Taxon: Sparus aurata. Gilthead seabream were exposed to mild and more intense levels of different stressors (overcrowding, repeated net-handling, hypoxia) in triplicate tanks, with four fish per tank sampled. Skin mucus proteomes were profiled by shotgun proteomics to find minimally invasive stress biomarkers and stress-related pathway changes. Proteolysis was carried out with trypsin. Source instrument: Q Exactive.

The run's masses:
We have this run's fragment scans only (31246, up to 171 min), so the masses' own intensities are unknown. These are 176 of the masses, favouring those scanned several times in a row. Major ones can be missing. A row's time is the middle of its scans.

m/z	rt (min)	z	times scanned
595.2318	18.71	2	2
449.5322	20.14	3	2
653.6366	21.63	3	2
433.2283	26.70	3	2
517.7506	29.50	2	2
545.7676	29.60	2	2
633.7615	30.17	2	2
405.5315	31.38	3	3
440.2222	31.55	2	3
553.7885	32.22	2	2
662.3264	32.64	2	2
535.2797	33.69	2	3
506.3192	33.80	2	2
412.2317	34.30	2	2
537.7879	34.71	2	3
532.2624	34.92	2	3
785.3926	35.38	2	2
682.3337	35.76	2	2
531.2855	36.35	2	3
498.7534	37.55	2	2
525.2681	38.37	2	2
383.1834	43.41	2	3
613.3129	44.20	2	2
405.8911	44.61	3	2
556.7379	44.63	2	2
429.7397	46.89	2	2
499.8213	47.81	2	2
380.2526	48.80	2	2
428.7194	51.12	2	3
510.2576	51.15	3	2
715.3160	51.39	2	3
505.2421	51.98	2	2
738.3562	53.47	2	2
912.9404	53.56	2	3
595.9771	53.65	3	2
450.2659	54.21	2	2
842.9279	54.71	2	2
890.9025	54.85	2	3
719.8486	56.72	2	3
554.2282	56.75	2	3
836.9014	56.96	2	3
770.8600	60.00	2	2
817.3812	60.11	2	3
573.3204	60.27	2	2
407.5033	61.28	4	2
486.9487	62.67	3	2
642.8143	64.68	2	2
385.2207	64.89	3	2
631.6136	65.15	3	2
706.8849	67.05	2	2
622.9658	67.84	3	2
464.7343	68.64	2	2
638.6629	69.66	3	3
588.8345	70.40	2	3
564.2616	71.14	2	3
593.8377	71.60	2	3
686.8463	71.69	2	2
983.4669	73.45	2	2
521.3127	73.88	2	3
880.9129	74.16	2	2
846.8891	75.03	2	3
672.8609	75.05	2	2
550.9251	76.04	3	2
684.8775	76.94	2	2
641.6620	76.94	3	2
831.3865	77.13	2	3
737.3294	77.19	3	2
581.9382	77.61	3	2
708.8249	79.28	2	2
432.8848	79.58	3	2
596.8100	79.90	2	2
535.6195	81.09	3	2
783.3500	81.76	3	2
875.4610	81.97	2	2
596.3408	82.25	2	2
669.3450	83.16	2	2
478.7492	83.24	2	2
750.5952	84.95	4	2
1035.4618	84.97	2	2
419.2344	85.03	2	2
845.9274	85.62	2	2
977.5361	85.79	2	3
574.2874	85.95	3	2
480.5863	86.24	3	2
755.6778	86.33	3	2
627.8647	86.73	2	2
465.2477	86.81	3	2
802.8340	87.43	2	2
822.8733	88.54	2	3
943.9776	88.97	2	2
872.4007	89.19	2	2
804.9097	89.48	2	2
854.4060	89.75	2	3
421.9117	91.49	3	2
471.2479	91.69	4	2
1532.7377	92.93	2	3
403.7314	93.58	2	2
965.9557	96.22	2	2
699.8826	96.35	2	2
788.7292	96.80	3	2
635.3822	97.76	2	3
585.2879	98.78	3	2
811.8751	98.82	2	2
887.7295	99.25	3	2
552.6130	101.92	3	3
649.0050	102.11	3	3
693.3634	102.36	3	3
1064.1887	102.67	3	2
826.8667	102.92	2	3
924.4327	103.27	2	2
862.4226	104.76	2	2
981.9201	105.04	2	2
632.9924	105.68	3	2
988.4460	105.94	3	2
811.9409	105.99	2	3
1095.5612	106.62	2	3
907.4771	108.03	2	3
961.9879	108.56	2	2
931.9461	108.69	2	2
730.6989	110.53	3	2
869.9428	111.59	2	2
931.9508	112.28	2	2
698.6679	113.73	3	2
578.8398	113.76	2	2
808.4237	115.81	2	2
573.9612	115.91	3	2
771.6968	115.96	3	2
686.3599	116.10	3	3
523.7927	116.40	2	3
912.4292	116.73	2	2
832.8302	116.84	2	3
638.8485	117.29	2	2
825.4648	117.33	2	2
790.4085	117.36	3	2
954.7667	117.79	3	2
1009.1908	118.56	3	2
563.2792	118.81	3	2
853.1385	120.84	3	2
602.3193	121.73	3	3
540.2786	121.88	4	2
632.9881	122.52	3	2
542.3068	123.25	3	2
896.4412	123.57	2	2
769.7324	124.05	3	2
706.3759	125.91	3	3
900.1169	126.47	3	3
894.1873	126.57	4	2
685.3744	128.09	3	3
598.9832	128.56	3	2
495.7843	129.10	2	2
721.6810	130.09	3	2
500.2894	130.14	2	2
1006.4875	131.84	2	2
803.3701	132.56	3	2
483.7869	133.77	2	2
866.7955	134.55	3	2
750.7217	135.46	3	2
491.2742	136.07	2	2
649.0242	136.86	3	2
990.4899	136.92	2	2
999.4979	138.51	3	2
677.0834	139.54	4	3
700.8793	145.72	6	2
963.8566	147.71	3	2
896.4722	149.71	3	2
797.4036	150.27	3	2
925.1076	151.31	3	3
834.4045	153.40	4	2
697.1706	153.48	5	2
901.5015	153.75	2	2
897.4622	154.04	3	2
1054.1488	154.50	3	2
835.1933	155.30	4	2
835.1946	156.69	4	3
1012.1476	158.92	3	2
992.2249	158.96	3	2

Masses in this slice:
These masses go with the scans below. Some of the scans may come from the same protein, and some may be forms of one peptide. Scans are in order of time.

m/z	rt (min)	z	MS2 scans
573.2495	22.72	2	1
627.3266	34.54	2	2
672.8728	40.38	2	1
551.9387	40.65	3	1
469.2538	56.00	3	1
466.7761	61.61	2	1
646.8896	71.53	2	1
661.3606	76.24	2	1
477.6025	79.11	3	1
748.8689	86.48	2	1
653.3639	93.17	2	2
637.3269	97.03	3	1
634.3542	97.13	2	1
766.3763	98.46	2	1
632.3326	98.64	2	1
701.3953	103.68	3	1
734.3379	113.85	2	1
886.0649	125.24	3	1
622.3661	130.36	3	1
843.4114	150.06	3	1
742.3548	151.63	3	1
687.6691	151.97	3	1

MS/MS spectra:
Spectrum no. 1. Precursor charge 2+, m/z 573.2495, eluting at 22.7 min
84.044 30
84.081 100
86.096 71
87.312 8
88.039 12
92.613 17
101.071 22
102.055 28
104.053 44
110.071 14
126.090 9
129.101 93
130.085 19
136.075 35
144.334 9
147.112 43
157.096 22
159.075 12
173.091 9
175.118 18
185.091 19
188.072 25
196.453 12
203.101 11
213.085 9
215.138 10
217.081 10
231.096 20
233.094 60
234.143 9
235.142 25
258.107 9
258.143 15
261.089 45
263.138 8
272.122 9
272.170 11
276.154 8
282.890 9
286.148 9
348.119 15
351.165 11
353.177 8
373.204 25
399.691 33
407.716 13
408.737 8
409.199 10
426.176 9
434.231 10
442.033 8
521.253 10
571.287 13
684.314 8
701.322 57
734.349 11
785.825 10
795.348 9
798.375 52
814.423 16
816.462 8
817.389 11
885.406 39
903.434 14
Peptide matches:
1. MESPPAC(+57.02)PEK (0.99)
Source protein: Tyrosine-protein kinase (ZAP70, A0A671XK92)
Fragment matches: 84.081 -> imm(K-NH3), 129.101 -> y1-H2O, 233.094 -> a2, 701.322 -> y6, 798.375 -> y7, 261.089 -> b2, 104.053 -> imm(M), 147.112 -> y1, 885.406 -> y8, 399.691 -> y7^2, 84.044 -> imm(E-H2O), 102.055 -> imm(E), 373.204 -> y3, 130.085 -> y1-NH3, 348.119 -> b3, 258.143 -> y2-H2O, 351.165 -> y6^2, 426.176 -> int. PPAC(+57.02), 353.177 -> int. SPPA, 276.154 -> y2

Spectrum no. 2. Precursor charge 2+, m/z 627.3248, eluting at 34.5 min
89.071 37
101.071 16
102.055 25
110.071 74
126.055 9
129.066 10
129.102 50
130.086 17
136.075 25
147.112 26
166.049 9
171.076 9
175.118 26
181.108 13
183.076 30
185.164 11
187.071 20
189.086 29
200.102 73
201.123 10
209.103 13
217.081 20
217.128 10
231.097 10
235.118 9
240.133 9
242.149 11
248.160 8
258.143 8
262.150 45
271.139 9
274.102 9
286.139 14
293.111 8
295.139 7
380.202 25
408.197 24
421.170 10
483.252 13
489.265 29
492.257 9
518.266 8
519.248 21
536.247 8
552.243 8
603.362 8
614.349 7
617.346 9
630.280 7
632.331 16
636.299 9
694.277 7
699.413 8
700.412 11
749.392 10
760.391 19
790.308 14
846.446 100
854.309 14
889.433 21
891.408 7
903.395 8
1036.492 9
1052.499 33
Peptide matches:
1. AQAHPAMTLASR (0.99)
Source protein: Si:ch211-210b2.2 (LOC115569421, A0A671TIB5)
Fragment matches: 846.446 -> y8, 110.071 -> imm(H), 200.102 -> b2, 262.150 -> y2, 183.076 -> b2-NH3, 175.118 -> y1, 380.202 -> a4, 408.197 -> b4, 101.071 -> imm(Q), 483.252 -> y9-H2O^2, 749.392 -> y7, 492.257 -> y9^2, 271.139 -> b3

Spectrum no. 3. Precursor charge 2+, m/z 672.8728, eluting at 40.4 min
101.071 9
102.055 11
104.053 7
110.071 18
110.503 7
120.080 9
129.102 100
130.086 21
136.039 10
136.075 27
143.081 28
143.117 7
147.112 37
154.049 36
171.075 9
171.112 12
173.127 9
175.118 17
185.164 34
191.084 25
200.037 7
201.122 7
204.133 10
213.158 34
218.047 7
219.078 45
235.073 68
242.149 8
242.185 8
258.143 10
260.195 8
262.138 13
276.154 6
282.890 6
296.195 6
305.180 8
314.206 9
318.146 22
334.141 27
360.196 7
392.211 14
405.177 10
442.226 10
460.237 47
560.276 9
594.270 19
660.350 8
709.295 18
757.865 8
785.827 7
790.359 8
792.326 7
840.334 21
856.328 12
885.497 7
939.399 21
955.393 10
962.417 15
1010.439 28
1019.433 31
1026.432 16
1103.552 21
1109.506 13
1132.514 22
Peptide matches:
1. KITENVSLPTDK (0.90)
Source protein: Beta/gamma crystallin 'Greek key' domain-containing protein (A0A671WJC7)
Fragment matches: 129.102 -> y1-H2O, 460.237 -> y4, 147.112 -> y1, 1103.552 -> y10, 130.086 -> y1-NH3, 262.138 -> y2, 102.055 -> imm(E), 442.226 -> y4-H2O, 242.185 -> b2, 660.350 -> y6, 885.497 -> b8
Probable second peptide in the scan: SM(+15.99)VAVMDSDSTGK (2+, m/z 672.29): 204.133 -> y2, 235.073 -> b2, 305.180 -> y3, 334.141 -> b3, 392.211 -> y4, 405.177 -> b4, 594.270 -> y6, 709.295 -> y7, 840.334 -> y8, 939.399 -> y9, 1010.439 -> y10, 1109.506 -> y11

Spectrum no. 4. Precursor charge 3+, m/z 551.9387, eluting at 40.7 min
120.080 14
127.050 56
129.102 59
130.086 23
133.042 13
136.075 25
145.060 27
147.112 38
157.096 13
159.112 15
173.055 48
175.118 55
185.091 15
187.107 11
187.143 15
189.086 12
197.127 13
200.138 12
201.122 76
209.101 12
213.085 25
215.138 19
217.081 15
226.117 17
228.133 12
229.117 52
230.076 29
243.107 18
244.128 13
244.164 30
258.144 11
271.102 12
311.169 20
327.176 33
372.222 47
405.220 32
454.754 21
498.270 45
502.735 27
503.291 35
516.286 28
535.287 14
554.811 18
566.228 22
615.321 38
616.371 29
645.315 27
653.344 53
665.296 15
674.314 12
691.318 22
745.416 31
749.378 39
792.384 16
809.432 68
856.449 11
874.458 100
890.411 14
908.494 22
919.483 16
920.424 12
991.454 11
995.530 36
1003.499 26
Peptide matches:
1. GDGSDNLSVGVHNNIR (0.99)
Source protein: Si:ch211-210b2.2 (LOC115569421, A0A671TIB5)
Fragment matches: 809.432 -> y7, 175.118 -> y1, 653.344 -> y5, 173.055 -> b2, 498.270 -> y9^2, 995.530 -> y9, 327.176 -> y5^2, 405.220 -> y7^2, 230.076 -> b3, 516.286 -> y4, 145.060 -> a2, 908.494 -> y8, 454.754 -> y8^2, 554.811 -> y10^2, 226.117 -> int. SVG-H2O, 244.128 -> int. SVG
Probable second peptide in the scan: VEEEINTLR (2+, m/z 551.79): 229.117 -> b2, 503.291 -> y4, 616.371 -> y5, 745.416 -> y6, 874.458 -> y7, 1003.499 -> y8

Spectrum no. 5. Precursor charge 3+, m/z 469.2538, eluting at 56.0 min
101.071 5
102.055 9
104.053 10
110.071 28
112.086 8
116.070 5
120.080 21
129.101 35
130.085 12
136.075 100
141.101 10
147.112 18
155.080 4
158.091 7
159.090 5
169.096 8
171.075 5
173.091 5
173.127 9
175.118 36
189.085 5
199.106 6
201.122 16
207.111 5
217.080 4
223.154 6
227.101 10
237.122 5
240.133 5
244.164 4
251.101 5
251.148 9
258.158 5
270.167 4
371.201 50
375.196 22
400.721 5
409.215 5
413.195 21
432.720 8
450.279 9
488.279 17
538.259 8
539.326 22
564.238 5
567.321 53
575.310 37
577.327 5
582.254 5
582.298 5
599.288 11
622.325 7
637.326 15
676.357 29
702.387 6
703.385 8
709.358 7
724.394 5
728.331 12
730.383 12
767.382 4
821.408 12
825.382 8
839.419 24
Peptide matches:
1. RVDPVYTSLAER (0.99)
Source protein: acetyl-CoA carboxylase (ACACA, A0A671UZ66)
Fragment matches: 136.075 -> imm(Y), 567.321 -> b5, 371.201 -> b3, 575.310 -> y5, 175.118 -> y1, 676.357 -> y6, 839.419 -> y7, 539.326 -> a5, 375.196 -> y3, 120.080 -> b2-NH3^2, 488.279 -> y4, 201.122 -> int. SL, 730.383 -> b6, 821.408 -> y7-H2O, 173.127 -> int. SL-CO, 102.055 -> imm(E), 112.086 -> imm(R-NH3), 158.091 -> y1-NH3, 702.387 -> a6, 189.085 -> int. TS, 171.075 -> int. TS-H2O

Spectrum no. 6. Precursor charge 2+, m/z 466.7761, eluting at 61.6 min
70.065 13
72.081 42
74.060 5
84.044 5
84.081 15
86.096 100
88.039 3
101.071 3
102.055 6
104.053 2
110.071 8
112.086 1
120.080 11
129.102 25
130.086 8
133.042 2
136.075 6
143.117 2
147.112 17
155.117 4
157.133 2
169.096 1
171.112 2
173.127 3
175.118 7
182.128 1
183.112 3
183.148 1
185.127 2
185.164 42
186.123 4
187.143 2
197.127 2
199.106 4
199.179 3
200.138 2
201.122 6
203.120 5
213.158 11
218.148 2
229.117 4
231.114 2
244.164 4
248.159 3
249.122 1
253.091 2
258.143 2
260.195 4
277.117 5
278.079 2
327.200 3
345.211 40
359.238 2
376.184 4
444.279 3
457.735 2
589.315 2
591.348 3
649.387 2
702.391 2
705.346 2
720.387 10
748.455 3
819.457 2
Peptide matches:
1. LVEFVPTK (0.99)
Source protein: acetyl-CoA carboxylase (ACACA, A0A671UZ66)
Fragment matches: 86.096 -> imm(L/I), 185.164 -> a2, 72.081 -> imm(V), 345.211 -> y3, 129.102 -> y1-H2O, 147.112 -> y1, 84.081 -> imm(K-NH3), 70.065 -> imm(P), 120.080 -> imm(F), 213.158 -> b2, 720.387 -> y6, 130.086 -> y1-NH3, 201.122 -> int. VE-CO, 102.055 -> imm(E), 84.044 -> imm(E-H2O), 277.117 -> int. EF, 74.060 -> imm(T), 229.117 -> int. VE, 376.184 -> int. VEF, 199.106 -> int. PT, 248.159 -> y2, 327.200 -> y3-H2O, 444.279 -> y4, 591.348 -> y5, 819.457 -> y7, 171.112 -> int. PT-CO, 197.127 -> int. VP, 249.122 -> int. EF-CO

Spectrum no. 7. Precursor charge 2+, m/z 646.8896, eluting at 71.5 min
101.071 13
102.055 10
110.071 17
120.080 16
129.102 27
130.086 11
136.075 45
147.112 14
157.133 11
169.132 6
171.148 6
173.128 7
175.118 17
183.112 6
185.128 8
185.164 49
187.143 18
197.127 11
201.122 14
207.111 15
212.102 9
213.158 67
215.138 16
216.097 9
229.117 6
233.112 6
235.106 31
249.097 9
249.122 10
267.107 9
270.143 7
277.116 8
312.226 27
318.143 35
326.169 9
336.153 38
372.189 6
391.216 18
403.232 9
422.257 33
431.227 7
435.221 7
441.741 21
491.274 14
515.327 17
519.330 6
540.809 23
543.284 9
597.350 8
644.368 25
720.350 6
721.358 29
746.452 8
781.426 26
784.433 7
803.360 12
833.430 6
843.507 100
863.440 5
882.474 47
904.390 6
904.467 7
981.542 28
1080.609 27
Peptide matches:
1. VIVVTHEGLLGR (0.99)
Source protein: Si:ch211-210b2.2 (LOC115569421, A0A671TIB5)
Fragment matches: 213.158 -> b2, 185.164 -> a2, 882.474 -> y8, 981.542 -> y9, 312.226 -> b3, 1080.609 -> y10, 781.426 -> y7, 644.368 -> y6, 540.809 -> y10^2, 441.741 -> y8^2, 391.216 -> y7^2, 515.327 -> y5, 110.071 -> imm(H), 175.118 -> y1, 491.274 -> y9^2, 102.055 -> imm(E), 597.350 -> y11^2

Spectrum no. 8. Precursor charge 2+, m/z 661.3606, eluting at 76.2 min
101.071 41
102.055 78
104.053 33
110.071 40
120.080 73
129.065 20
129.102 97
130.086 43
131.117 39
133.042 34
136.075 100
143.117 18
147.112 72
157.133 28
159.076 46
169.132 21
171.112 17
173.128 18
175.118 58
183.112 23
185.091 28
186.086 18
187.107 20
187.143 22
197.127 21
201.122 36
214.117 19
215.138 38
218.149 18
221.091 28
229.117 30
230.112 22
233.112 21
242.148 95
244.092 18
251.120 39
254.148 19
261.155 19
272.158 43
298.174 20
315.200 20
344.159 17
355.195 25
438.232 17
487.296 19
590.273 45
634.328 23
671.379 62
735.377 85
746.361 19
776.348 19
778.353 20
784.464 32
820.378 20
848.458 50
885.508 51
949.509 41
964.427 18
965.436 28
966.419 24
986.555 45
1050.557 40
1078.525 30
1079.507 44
Peptide matches:
1. TGLTTLTM(+15.99)IQAR (0.99)
Source protein: carbonyl reductase (NADPH) (K7P680)
Fragment matches: 735.377 -> y6, 671.379 -> y6-CH4SO, 175.118 -> y1, 885.508 -> y8-CH4SO, 848.458 -> y7, 159.076 -> b2, 986.555 -> y9-CH4SO, 272.158 -> b3, 101.071 -> imm(Q), 949.509 -> y8, 1050.557 -> y9, 104.053 -> imm(M), 784.464 -> y7-CH4SO, 355.195 -> b4-H2O, 634.328 -> y5, 487.296 -> y4, 254.148 -> b3-H2O

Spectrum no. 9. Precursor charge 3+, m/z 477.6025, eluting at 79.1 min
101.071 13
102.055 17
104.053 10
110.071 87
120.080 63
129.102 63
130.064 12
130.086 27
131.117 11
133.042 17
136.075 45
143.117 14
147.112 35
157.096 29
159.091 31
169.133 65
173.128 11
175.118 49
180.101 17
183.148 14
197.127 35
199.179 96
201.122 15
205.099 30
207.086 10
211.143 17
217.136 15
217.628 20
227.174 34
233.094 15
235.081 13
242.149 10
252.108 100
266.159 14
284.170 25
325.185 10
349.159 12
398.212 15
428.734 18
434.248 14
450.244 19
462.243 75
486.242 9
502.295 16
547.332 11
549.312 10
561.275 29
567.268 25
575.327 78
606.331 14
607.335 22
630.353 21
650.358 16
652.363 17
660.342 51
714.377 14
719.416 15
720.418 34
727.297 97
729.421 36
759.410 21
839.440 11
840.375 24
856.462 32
Peptide matches:
1. HNPLLPVVYNHK (0.99)
Source protein: Si:ch211-210b2.2 (LOC115569421, A0A671TIB5)
Fragment matches: 252.108 -> b2, 110.071 -> imm(H), 575.327 -> b5, 462.243 -> b4, 129.102 -> y1-H2O, 660.342 -> y5, 136.075 -> imm(Y), 147.112 -> y1, 856.462 -> y7, 561.275 -> y4, 130.086 -> y1-NH3, 284.170 -> y2, 759.410 -> y6, 428.734 -> y7^2, 398.212 -> y3, 434.248 -> a4, 266.159 -> y2-H2O, 235.081 -> b2-NH3, 349.159 -> b3, 547.332 -> a5, 839.440 -> y7-NH3, 325.185 -> int. NPL

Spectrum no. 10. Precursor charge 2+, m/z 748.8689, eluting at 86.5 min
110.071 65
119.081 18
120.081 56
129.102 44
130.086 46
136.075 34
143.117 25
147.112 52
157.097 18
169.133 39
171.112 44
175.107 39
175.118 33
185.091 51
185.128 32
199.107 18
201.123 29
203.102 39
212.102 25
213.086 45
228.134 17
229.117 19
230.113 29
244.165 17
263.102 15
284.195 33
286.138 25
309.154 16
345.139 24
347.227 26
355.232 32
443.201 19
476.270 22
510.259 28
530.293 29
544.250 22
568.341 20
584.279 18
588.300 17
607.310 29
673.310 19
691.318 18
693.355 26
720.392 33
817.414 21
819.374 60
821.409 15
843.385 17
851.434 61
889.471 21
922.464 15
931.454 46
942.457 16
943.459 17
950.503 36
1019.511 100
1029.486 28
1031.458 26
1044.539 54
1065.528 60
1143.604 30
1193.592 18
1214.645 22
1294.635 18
Peptide matches:
1. TTTQDVMLMETVK (0.99)
Source protein: Epiplakin 1 (EPPK1, A0A671YTV0)
Fragment matches: 851.434 -> y7, 1065.528 -> y9, 147.112 -> y1, 185.091 -> b2-H2O, 130.086 -> y1-NH3, 129.102 -> y1-H2O, 203.102 -> b2, 175.107 -> a2, 950.503 -> y8, 720.392 -> y6, 607.310 -> y5, 347.227 -> y3, 286.138 -> b3-H2O, 345.139 -> int. TQD, 476.270 -> y4, 1294.635 -> y11, 1193.592 -> y10

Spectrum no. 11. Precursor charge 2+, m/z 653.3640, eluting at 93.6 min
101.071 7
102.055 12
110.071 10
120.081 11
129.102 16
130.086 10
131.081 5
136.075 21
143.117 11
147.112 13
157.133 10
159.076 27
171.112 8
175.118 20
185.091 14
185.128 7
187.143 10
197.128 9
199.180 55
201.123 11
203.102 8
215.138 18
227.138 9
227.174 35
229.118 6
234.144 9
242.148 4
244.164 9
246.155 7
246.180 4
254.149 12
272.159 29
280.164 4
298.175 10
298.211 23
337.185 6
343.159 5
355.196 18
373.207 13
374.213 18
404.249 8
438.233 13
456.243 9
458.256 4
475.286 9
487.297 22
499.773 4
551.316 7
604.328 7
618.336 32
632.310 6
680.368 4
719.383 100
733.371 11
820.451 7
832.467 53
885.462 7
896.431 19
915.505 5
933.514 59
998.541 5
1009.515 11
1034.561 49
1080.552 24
Relative to scan 8, the neutral mass is about 15.99 Da lighter. Recurring here: that scan's b2, b3, y1 and y4. Moved by the same mass: that scan's y5 to 618.336, y6 to 719.383, y7 to 832.467, y8 to 933.514, y9 to 1034.561.
Peptide matches:
1. TGLTTLTMIQAR (0.99)
Source protein: carbonyl reductase (NADPH) (K7P680)
Fragment matches: 719.383 -> y6, 933.514 -> y8, 832.467 -> y7, 1034.561 -> y9, 618.336 -> y5, 272.159 -> b3, 159.076 -> b2, 487.297 -> y4, 175.118 -> y1, 374.213 -> y3, 215.138 -> int. LT, 355.196 -> b4-H2O, 185.091 -> int. TT-H2O, 373.207 -> b4, 254.149 -> b3-H2O, 143.117 -> int. GL-CO, 187.143 -> int. LT-CO, 244.164 -> a3, 456.243 -> b5-H2O, 197.128 -> int. LT-H2O, 171.112 -> int. GL, 203.102 -> int. TT, 246.155 -> y2, 101.071 -> imm(Q), 131.081 -> a2, 915.505 -> y8-H2O, 242.148 -> int. IQ, 458.256 -> y8-H2O^2

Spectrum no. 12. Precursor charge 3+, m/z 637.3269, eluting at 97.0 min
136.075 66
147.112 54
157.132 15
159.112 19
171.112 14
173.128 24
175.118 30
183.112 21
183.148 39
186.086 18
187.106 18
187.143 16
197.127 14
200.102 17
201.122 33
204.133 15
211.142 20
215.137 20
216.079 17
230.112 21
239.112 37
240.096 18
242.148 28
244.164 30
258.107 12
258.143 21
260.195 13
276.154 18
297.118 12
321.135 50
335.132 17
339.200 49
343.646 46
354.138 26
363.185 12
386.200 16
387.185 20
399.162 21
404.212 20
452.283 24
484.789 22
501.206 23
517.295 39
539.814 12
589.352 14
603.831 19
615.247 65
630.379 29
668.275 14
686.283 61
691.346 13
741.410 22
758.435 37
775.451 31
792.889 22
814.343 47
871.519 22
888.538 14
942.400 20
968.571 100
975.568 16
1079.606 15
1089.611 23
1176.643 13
Peptide matches:
1. THDFNAQQPLQILQEK (0.90)
Source protein: Si:ch73-252i11.1 (si:ch73-252i11.1, A0A671YIQ2)
Fragment matches: 968.571 -> y8, 615.247 -> b5, 686.283 -> b6, 147.112 -> y1, 339.200 -> int. QPL, 814.343 -> b7, 343.646 -> b6^2, 183.148 -> int. PL-CO, 517.295 -> y4, 239.112 -> b2, 758.435 -> y6, 630.379 -> y5, 242.148 -> int. LQ, 354.138 -> b3, 452.283 -> int. PLQI, 501.206 -> b4, 871.519 -> y7, 741.410 -> y6-NH3, 484.789 -> y8^2, 258.143 -> y2-H2O, 230.112 -> int. QE-CO, 399.162 -> b7-NH3^2, 211.142 -> int. PL, 942.400 -> b8, 404.212 -> y3, 387.185 -> y3-NH3, 276.154 -> y2, 186.086 -> int. NA, 240.096 -> int. QE-H2O, 200.102 -> int. AQ, 335.132 -> b6-NH3^2, 386.200 -> y3-H2O, 1079.606 -> y9-NH3, 668.275 -> b6-H2O, 258.107 -> int. QE, 539.814 -> y9-H2O^2

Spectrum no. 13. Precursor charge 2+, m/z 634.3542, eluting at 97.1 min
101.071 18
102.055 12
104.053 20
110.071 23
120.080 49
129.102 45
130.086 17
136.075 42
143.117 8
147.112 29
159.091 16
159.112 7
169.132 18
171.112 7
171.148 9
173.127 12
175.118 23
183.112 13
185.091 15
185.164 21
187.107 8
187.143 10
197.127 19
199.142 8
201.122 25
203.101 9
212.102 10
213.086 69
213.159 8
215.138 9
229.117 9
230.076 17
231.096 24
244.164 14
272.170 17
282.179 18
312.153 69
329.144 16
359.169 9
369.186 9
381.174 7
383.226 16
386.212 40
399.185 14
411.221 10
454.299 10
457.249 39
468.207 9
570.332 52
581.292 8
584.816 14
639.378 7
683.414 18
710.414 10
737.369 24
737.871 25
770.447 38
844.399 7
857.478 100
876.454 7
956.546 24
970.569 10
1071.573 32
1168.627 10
Peptide matches:
1. VPDVSSILAPGGR (0.99)
Source protein: Nuclear pore complex protein (NUP107, A0A671YE22)
Fragment matches: 857.478 -> y9, 312.153 -> b3, 570.332 -> y6, 386.212 -> y4, 457.249 -> y5, 770.447 -> y8, 1071.573 -> y11, 956.546 -> y10, 175.118 -> y1, 197.127 -> b2, 169.132 -> a2, 683.414 -> y7, 282.179 -> int. LAP, 383.226 -> a4, 584.816 -> y12^2, 399.185 -> int. PDVS, 411.221 -> b4, 212.102 -> int. PGG, 1168.627 -> y12, 369.186 -> y4-NH3

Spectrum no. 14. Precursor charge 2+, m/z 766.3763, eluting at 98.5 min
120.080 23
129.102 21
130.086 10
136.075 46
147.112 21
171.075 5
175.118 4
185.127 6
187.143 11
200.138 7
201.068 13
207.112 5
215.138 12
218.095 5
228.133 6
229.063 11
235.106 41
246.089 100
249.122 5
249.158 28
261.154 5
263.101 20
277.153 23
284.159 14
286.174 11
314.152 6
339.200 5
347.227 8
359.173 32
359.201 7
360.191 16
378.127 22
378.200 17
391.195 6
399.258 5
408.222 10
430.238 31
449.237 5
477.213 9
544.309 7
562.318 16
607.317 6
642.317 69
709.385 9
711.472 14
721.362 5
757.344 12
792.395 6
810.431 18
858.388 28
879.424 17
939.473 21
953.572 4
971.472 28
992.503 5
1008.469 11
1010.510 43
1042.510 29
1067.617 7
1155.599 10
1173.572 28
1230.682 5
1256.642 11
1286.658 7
Peptide matches:
1. MNLYAETFSQTVK (0.99)
Source protein: Si:ch211-210b2.2 (LOC115569421, A0A671TIB5)
Fragment matches: 246.089 -> b2, 136.075 -> imm(Y), 1010.510 -> y9, 359.173 -> b3, 1173.572 -> y10, 120.080 -> imm(F), 147.112 -> y1, 129.102 -> y1-H2O, 939.473 -> y8, 810.431 -> y7, 562.318 -> y5, 229.063 -> b2-NH3, 130.086 -> y1-NH3, 709.385 -> y6, 347.227 -> y3, 544.309 -> y5-H2O, 1286.658 -> y11, 391.195 -> int. NLY, 218.095 -> a2, 992.503 -> y9-H2O
Probable second peptide in the scan: LYTLALTDPDAPSR (2+, m/z 766.90): 175.118 -> y1, 277.153 -> b2, 359.201 -> y3, 378.200 -> b3, 430.238 -> y4, 642.317 -> y6, 757.344 -> y7, 858.388 -> y8, 971.472 -> y9, 1042.510 -> y10, 1155.599 -> y11, 1256.642 -> y12

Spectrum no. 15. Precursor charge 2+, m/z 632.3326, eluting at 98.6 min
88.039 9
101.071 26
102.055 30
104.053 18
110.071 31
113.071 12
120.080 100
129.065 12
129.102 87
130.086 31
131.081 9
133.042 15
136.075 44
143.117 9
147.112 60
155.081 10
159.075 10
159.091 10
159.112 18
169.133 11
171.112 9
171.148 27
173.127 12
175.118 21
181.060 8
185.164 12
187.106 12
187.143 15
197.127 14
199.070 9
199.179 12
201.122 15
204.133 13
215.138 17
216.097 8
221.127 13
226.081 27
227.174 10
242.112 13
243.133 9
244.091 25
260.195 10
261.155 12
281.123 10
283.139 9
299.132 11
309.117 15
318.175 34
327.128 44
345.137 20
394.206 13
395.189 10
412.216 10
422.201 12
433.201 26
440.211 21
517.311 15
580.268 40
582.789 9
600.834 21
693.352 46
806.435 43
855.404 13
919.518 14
Peptide matches:
1. ENTLLLFDGNK (0.99)
Source protein: Si:ch211-210b2.2 (LOC115569421, A0A671TIB5)
Fragment matches: 120.080 -> imm(F), 129.102 -> y1-H2O, 147.112 -> y1, 693.352 -> y6, 327.128 -> b3-H2O, 806.435 -> y7, 580.268 -> y5, 318.175 -> y3, 130.086 -> y1-NH3, 102.055 -> a1, 226.081 -> b2-H2O, 433.201 -> y4, 244.091 -> b2, 440.211 -> b4-H2O, 345.137 -> b3, 215.138 -> int. TL, 187.143 -> int. TL-CO, 197.127 -> int. TL-H2O, 919.518 -> y8, 199.179 -> int. LL-CO, 261.155 -> y2, 227.174 -> int. LL, 88.039 -> imm(D), 216.097 -> a2

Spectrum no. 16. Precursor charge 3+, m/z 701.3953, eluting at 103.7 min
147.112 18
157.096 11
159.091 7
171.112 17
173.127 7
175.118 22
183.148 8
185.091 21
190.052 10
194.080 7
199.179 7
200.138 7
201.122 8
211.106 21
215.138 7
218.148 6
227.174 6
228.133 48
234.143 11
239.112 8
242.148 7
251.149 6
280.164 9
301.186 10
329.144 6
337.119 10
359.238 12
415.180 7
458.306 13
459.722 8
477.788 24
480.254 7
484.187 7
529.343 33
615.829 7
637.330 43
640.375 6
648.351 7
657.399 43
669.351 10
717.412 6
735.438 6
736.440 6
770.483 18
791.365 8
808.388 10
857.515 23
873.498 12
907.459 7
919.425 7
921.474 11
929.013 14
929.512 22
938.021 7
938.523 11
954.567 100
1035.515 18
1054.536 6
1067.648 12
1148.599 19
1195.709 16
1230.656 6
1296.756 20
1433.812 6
Peptide matches:
1. VQQAELHTGALPSIQAVALR (0.99)
Source protein: acetyl-CoA carboxylase (ACACA, A0A671UZ66)
Fragment matches: 954.567 -> y9, 228.133 -> b2, 657.399 -> y6, 529.343 -> y5, 477.788 -> y9^2, 857.515 -> y8, 175.118 -> y1, 929.512 -> y18-NH3^2, 211.106 -> b2-NH3, 185.091 -> int. PS, 1296.756 -> y13, 1148.599 -> b11, 770.483 -> y7, 1035.515 -> b10, 171.112 -> int. AV, 1195.709 -> y12, 929.013 -> y18-H2O^2, 458.306 -> y4, 1067.648 -> y10, 359.238 -> y3, 938.523 -> y18^2 iso1, 157.096 -> int. PS-CO, 669.351 -> b6, 201.122 -> int. SI, 239.112 -> int. HT, 173.127 -> int. SI-CO, 938.021 -> y18^2, 907.459 -> b8, 242.148 -> int. IQ, 200.138 -> a2, 1433.812 -> y14, 640.375 -> y6-NH3, 717.412 -> y14^2, 329.144 -> int. QAE, 251.149 -> int. LH

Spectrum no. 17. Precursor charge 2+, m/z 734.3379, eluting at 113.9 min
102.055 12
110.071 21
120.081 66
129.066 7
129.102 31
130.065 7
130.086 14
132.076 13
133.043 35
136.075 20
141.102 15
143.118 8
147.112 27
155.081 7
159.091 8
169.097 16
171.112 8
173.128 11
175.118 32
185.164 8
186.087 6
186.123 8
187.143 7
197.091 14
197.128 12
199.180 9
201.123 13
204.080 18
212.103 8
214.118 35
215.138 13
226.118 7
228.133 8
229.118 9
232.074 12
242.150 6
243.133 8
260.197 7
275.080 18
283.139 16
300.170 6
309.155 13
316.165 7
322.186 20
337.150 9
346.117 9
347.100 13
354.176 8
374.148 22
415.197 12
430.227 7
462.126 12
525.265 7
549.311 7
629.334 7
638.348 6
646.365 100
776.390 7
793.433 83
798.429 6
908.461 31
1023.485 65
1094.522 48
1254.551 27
Peptide matches:
1. VNC(+57.02)ADDFPNLFR (0.99)
Source protein: acetyl-CoA carboxylase (ACACA, A0A671UZ66)
Fragment matches: 646.365 -> y5, 793.433 -> y6, 120.081 -> imm(F), 1023.485 -> y8, 1094.522 -> y9, 214.118 -> b2, 133.043 -> imm(C(cam)), 175.118 -> y1, 908.461 -> y7, 1254.551 -> y10, 374.148 -> b3, 322.186 -> y2, 204.080 -> int. C(+57.02)A-CO, 275.080 -> int. NC(+57.02), 197.091 -> b2-NH3, 347.100 -> int. C(+57.02)AD, 232.074 -> int. C(+57.02)A, 462.126 -> int. C(+57.02)ADD, 346.117 -> int. NC(+57.02)A, 186.123 -> a2, 228.133 -> int. NL, 212.103 -> int. PN, 629.334 -> y5-NH3, 549.311 -> y4

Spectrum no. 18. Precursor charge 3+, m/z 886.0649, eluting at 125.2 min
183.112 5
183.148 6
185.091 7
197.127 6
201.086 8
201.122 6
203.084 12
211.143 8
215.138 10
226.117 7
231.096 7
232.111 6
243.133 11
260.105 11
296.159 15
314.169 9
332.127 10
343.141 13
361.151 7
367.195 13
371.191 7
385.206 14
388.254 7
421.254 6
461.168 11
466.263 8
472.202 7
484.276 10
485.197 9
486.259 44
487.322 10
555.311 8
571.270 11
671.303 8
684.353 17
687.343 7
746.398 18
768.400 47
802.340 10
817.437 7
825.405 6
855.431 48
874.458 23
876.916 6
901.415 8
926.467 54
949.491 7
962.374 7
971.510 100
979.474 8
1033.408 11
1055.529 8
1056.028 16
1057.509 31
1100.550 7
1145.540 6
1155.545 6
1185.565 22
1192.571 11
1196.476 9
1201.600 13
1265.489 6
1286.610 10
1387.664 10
Peptide matches:
1. MAEEPLMC(+57.02)AYC(+57.02)VTEPGAGSDVAGLK (0.99)
Source protein: Medium-chain specific acyl-CoA dehydrogenase, mitochondrial (ACADM, A0A671WIF2)
Fragment matches: 971.510 -> y11, 486.259 -> y11^2, 874.458 -> y10, 746.398 -> y8, 343.141 -> int. C(+57.02)VT-H2O, 1201.600 -> y13, 203.084 -> b2, 1033.408 -> b9, 461.168 -> b4, 332.127 -> b3, 802.340 -> b7, 487.322 -> y5, 485.197 -> int. PGAGSD, 1196.476 -> b10, 671.303 -> b6, 388.254 -> y4, 1100.550 -> y12, 361.151 -> int. C(+57.02)VT, 962.374 -> b8, 817.437 -> y9, 226.117 -> int. PGA

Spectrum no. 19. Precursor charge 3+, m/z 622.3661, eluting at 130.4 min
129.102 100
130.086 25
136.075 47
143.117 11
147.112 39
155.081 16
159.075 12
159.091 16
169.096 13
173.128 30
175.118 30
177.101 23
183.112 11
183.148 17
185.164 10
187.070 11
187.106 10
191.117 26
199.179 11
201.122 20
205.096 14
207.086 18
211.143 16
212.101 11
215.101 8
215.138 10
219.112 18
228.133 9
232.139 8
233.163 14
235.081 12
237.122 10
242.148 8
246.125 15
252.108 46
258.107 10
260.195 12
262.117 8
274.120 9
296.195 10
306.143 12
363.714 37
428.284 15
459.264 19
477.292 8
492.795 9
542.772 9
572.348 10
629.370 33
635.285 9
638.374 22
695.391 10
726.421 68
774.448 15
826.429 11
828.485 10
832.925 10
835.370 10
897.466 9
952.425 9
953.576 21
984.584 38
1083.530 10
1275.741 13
Peptide matches:
1. HNPLKPPQPPFALPAIK (0.90)
Source protein: Beta/gamma crystallin 'Greek key' domain-containing protein (A0A671WJC7)
Fragment matches: 129.102 -> y1-H2O, 252.108 -> b2, 147.112 -> y1, 130.086 -> y1-NH3, 638.374 -> y12^2, 953.576 -> y9, 428.284 -> y4, 1275.741 -> y12, 260.195 -> y2, 235.081 -> b2-NH3, 477.292 -> y9^2
Probable second peptide in the scan: AFTGFIVDADTPGIQVGR (3+, m/z 621.99): 175.118 -> y1, 219.112 -> b2, 232.139 -> y2, 459.264 -> y4, 572.348 -> y5, 629.370 -> y6, 726.421 -> y7

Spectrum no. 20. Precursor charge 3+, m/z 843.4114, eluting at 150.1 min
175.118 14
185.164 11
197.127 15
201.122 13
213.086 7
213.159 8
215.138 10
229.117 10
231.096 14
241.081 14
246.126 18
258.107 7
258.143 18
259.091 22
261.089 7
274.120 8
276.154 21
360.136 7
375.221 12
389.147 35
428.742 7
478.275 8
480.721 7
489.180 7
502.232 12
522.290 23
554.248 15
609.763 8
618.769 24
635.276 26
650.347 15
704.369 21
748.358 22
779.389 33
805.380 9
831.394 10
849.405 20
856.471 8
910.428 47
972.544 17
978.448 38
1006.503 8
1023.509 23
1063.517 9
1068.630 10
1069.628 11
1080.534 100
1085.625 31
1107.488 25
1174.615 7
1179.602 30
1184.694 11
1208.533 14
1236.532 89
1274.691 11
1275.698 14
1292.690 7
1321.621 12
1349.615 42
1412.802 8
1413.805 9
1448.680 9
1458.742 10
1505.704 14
Peptide matches:
1. FRSEDITEEELVGLMEQFVEK (0.99)
Source protein: carbonyl reductase (NADPH) (K7P680)
Fragment matches: 1080.534 -> y9, 1236.532 -> b10, 910.428 -> y7, 1349.615 -> b11, 978.448 -> b8, 389.147 -> int. MEQ, 779.389 -> y6, 1179.602 -> y10, 635.276 -> b5, 1107.488 -> b9, 618.769 -> b10^2, 1023.509 -> y8, 522.290 -> y4, 259.091 -> int. EE, 748.358 -> b6, 276.154 -> y2, 849.405 -> b7, 258.143 -> y2-H2O, 197.127 -> int. IT-H2O, 554.248 -> b9^2, 650.347 -> y5, 1208.533 -> a10, 1505.704 -> b13, 231.096 -> int. TE, 241.081 -> int. EE-H2O, 201.122 -> int. DI-CO, 375.221 -> y3, 502.232 -> int. LMEQ, 1321.621 -> a11, 185.164 -> int. LV-CO, 215.138 -> int. IT, 229.117 -> int. DI, 831.394 -> b7-H2O, 1448.680 -> b12, 1063.517 -> y9-NH3, 609.763 -> b10-H2O^2, 213.159 -> int. LV, 480.721 -> b8-H2O^2, 213.086 -> int. TE-H2O, 258.107 -> int. EQ, 360.136 -> int. TEE, 261.089 -> int. ME, 1292.690 -> y11, 489.180 -> int. TEEE

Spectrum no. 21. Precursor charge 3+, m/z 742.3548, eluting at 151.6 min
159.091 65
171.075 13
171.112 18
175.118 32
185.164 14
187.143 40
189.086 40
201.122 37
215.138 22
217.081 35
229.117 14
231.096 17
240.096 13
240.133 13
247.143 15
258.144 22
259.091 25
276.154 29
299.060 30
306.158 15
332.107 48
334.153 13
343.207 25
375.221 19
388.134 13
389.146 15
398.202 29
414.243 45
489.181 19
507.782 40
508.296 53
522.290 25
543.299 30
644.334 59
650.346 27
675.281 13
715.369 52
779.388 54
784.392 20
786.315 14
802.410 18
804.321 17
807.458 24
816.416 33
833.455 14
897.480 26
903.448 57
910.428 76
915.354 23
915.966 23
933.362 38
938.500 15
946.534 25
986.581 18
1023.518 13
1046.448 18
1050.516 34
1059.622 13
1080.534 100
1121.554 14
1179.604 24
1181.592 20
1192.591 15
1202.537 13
Compared with scan 20, this peptide measures about 303.17 Da lighter. Recurring here: scan 20's y3, y4, y5, y6, y7, y8, y9 and y10. Moved by the same mass: scan 20's b5 to 332.107 (b3 here), b8 to 675.281 (b6 here), b9 to 804.321 (b7 here), b10 to 933.362 (b8 here), b11 to 1046.448 (b9 here).
Peptide matches:
1. SEDITEEELVGLMEQFVEK (0.99)
Source protein: carbonyl reductase (NADPH) (K7P680)
Fragment matches: 1080.534 -> y9, 910.428 -> y7, 779.388 -> y6, 332.107 -> b3, 189.086 -> a2, 933.362 -> b8, 217.081 -> b2, 276.154 -> y2, 650.346 -> y5, 522.290 -> y4, 1179.604 -> y10, 915.354 -> b8-H2O, 258.144 -> y2-H2O, 489.181 -> int. TEEE, 375.221 -> y3, 1046.448 -> b9, 804.321 -> b7, 389.146 -> int. MEQ, 786.315 -> b7-H2O, 388.134 -> int. EEE, 675.281 -> b6, 1202.537 -> b11, 1023.518 -> y8

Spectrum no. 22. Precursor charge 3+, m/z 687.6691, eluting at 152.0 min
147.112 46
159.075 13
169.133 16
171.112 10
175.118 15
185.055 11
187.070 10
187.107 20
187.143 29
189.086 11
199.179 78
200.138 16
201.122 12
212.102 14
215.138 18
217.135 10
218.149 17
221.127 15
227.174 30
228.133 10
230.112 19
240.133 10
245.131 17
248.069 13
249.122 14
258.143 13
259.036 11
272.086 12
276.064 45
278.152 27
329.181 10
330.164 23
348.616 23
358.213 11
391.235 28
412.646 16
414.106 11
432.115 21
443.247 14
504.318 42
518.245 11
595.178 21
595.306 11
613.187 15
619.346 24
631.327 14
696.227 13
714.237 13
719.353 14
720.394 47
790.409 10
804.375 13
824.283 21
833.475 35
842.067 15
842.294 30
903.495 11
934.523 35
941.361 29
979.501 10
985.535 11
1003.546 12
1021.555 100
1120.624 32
Peptide matches:
1. DC(+57.02)SSYTQVVSTLTDILMK (0.99)
Source protein: Si:ch211-210b2.2 (LOC115569421, A0A671TIB5)
Fragment matches: 1021.555 -> y9, 199.179 -> int. IL-CO, 720.394 -> y6, 147.112 -> y1, 276.064 -> b2, 504.318 -> y4, 934.523 -> y8, 833.475 -> y7, 1120.624 -> y10, 842.294 -> b7, 227.174 -> int. IL, 941.361 -> b8, 187.143 -> int. TL-CO, 391.235 -> y3, 278.152 -> y2, 619.346 -> y5, 330.164 -> int. LTD, 824.283 -> b7-H2O, 595.178 -> b5-H2O, 432.115 -> b4-H2O, 187.107 -> int. VS, 230.112 -> int. TQ, 215.138 -> int. TL, 245.131 -> int. LM, 200.138 -> int. QV-CO, 613.187 -> b5, 443.247 -> int. LTDI, 212.102 -> int. TQ-H2O, 248.069 -> a2, 714.237 -> b6, 696.227 -> b6-H2O, 1003.546 -> y9-H2O, 189.086 -> int. ST, 358.213 -> int. ILM, 217.135 -> int. LM-CO, 228.133 -> int. QV, 329.181 -> int. TQV

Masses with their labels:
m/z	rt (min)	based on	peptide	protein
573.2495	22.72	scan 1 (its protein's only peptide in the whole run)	MESPPAC(+57.02)PEK	ZAP70 (rests on one peptide)
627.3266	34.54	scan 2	AQAHPAMTLASR	Si:ch211-210b2.2 (A0A671TIB5)
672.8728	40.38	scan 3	KITENVSLPTDK	Beta/gamma crystallin 'Greek key' domain-containing protein (A0A671WJC7)
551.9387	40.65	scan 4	GDGSDNLSVGVHNNIR	Si:ch211-210b2.2 (A0A671TIB5)
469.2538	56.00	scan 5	RVDPVYTSLAER	ACACA
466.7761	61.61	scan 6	LVEFVPTK	ACACA
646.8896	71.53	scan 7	VIVVTHEGLLGR	Si:ch211-210b2.2 (A0A671TIB5)
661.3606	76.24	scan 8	TGLTTLTM(+15.99)IQAR	carbonyl reductase (NADPH) (K7P680)
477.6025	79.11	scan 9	HNPLLPVVYNHK	Si:ch211-210b2.2 (A0A671TIB5)
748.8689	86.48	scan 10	TTTQDVMLMETVK	EPPK1
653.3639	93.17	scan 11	TGLTTLTMIQAR	carbonyl reductase (NADPH) (K7P680)
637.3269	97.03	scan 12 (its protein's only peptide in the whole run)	THDFNAQQPLQILQEK	si:ch73-252i11.1 (rests on one peptide)
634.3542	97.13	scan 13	VPDVSSILAPGGR	NUP107
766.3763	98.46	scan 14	MNLYAETFSQTVK	Si:ch211-210b2.2 (A0A671TIB5)
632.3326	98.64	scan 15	ENTLLLFDGNK	Si:ch211-210b2.2 (A0A671TIB5)
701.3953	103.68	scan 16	VQQAELHTGALPSIQAVALR	ACACA
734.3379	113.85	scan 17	VNC(+57.02)ADDFPNLFR	ACACA
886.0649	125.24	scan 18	MAEEPLMC(+57.02)AYC(+57.02)VTEPGAGSDVAGLK	ACADM
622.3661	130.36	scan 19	HNPLKPPQPPFALPAIK	Beta/gamma crystallin 'Greek key' domain-containing protein (A0A671WJC7)
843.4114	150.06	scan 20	FRSEDITEEELVGLMEQFVEK	carbonyl reductase (NADPH) (K7P680)
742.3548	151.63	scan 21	SEDITEEELVGLMEQFVEK	carbonyl reductase (NADPH) (K7P680)
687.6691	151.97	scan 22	DC(+57.02)SSYTQVVSTLTDILMK	Si:ch211-210b2.2 (A0A671TIB5)

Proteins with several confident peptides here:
- Scans 2, 4, 7, 9, 14, 15 and 22: 7 peptides of Si:ch211-210b2.2 (LOC115569421, A0A671TIB5). These scans cover residues 90-105, 173-183, 276-287, 464-481, 525-536, 799-810 and 869-881 of its 918 residues.
- Scans 3 and 19: 2 peptides of Beta/gamma crystallin 'Greek key' domain-containing protein (A0A671WJC7). These scans cover residues 136-147 and 790-806 of its 1578 residues.
- Scans 5, 6, 16 and 17: 4 peptides of acetyl-CoA carboxylase (ACACA, A0A671UZ66). These scans cover residues 325-336, 824-843, 1942-1949 and 2159-2170 of its 2367 residues.
- Scans 8, 11, 20 and 21: 3 peptides of carbonyl reductase (NADPH) (K7P680). These scans cover residues 156-176 and 197-208 of its 275 residues.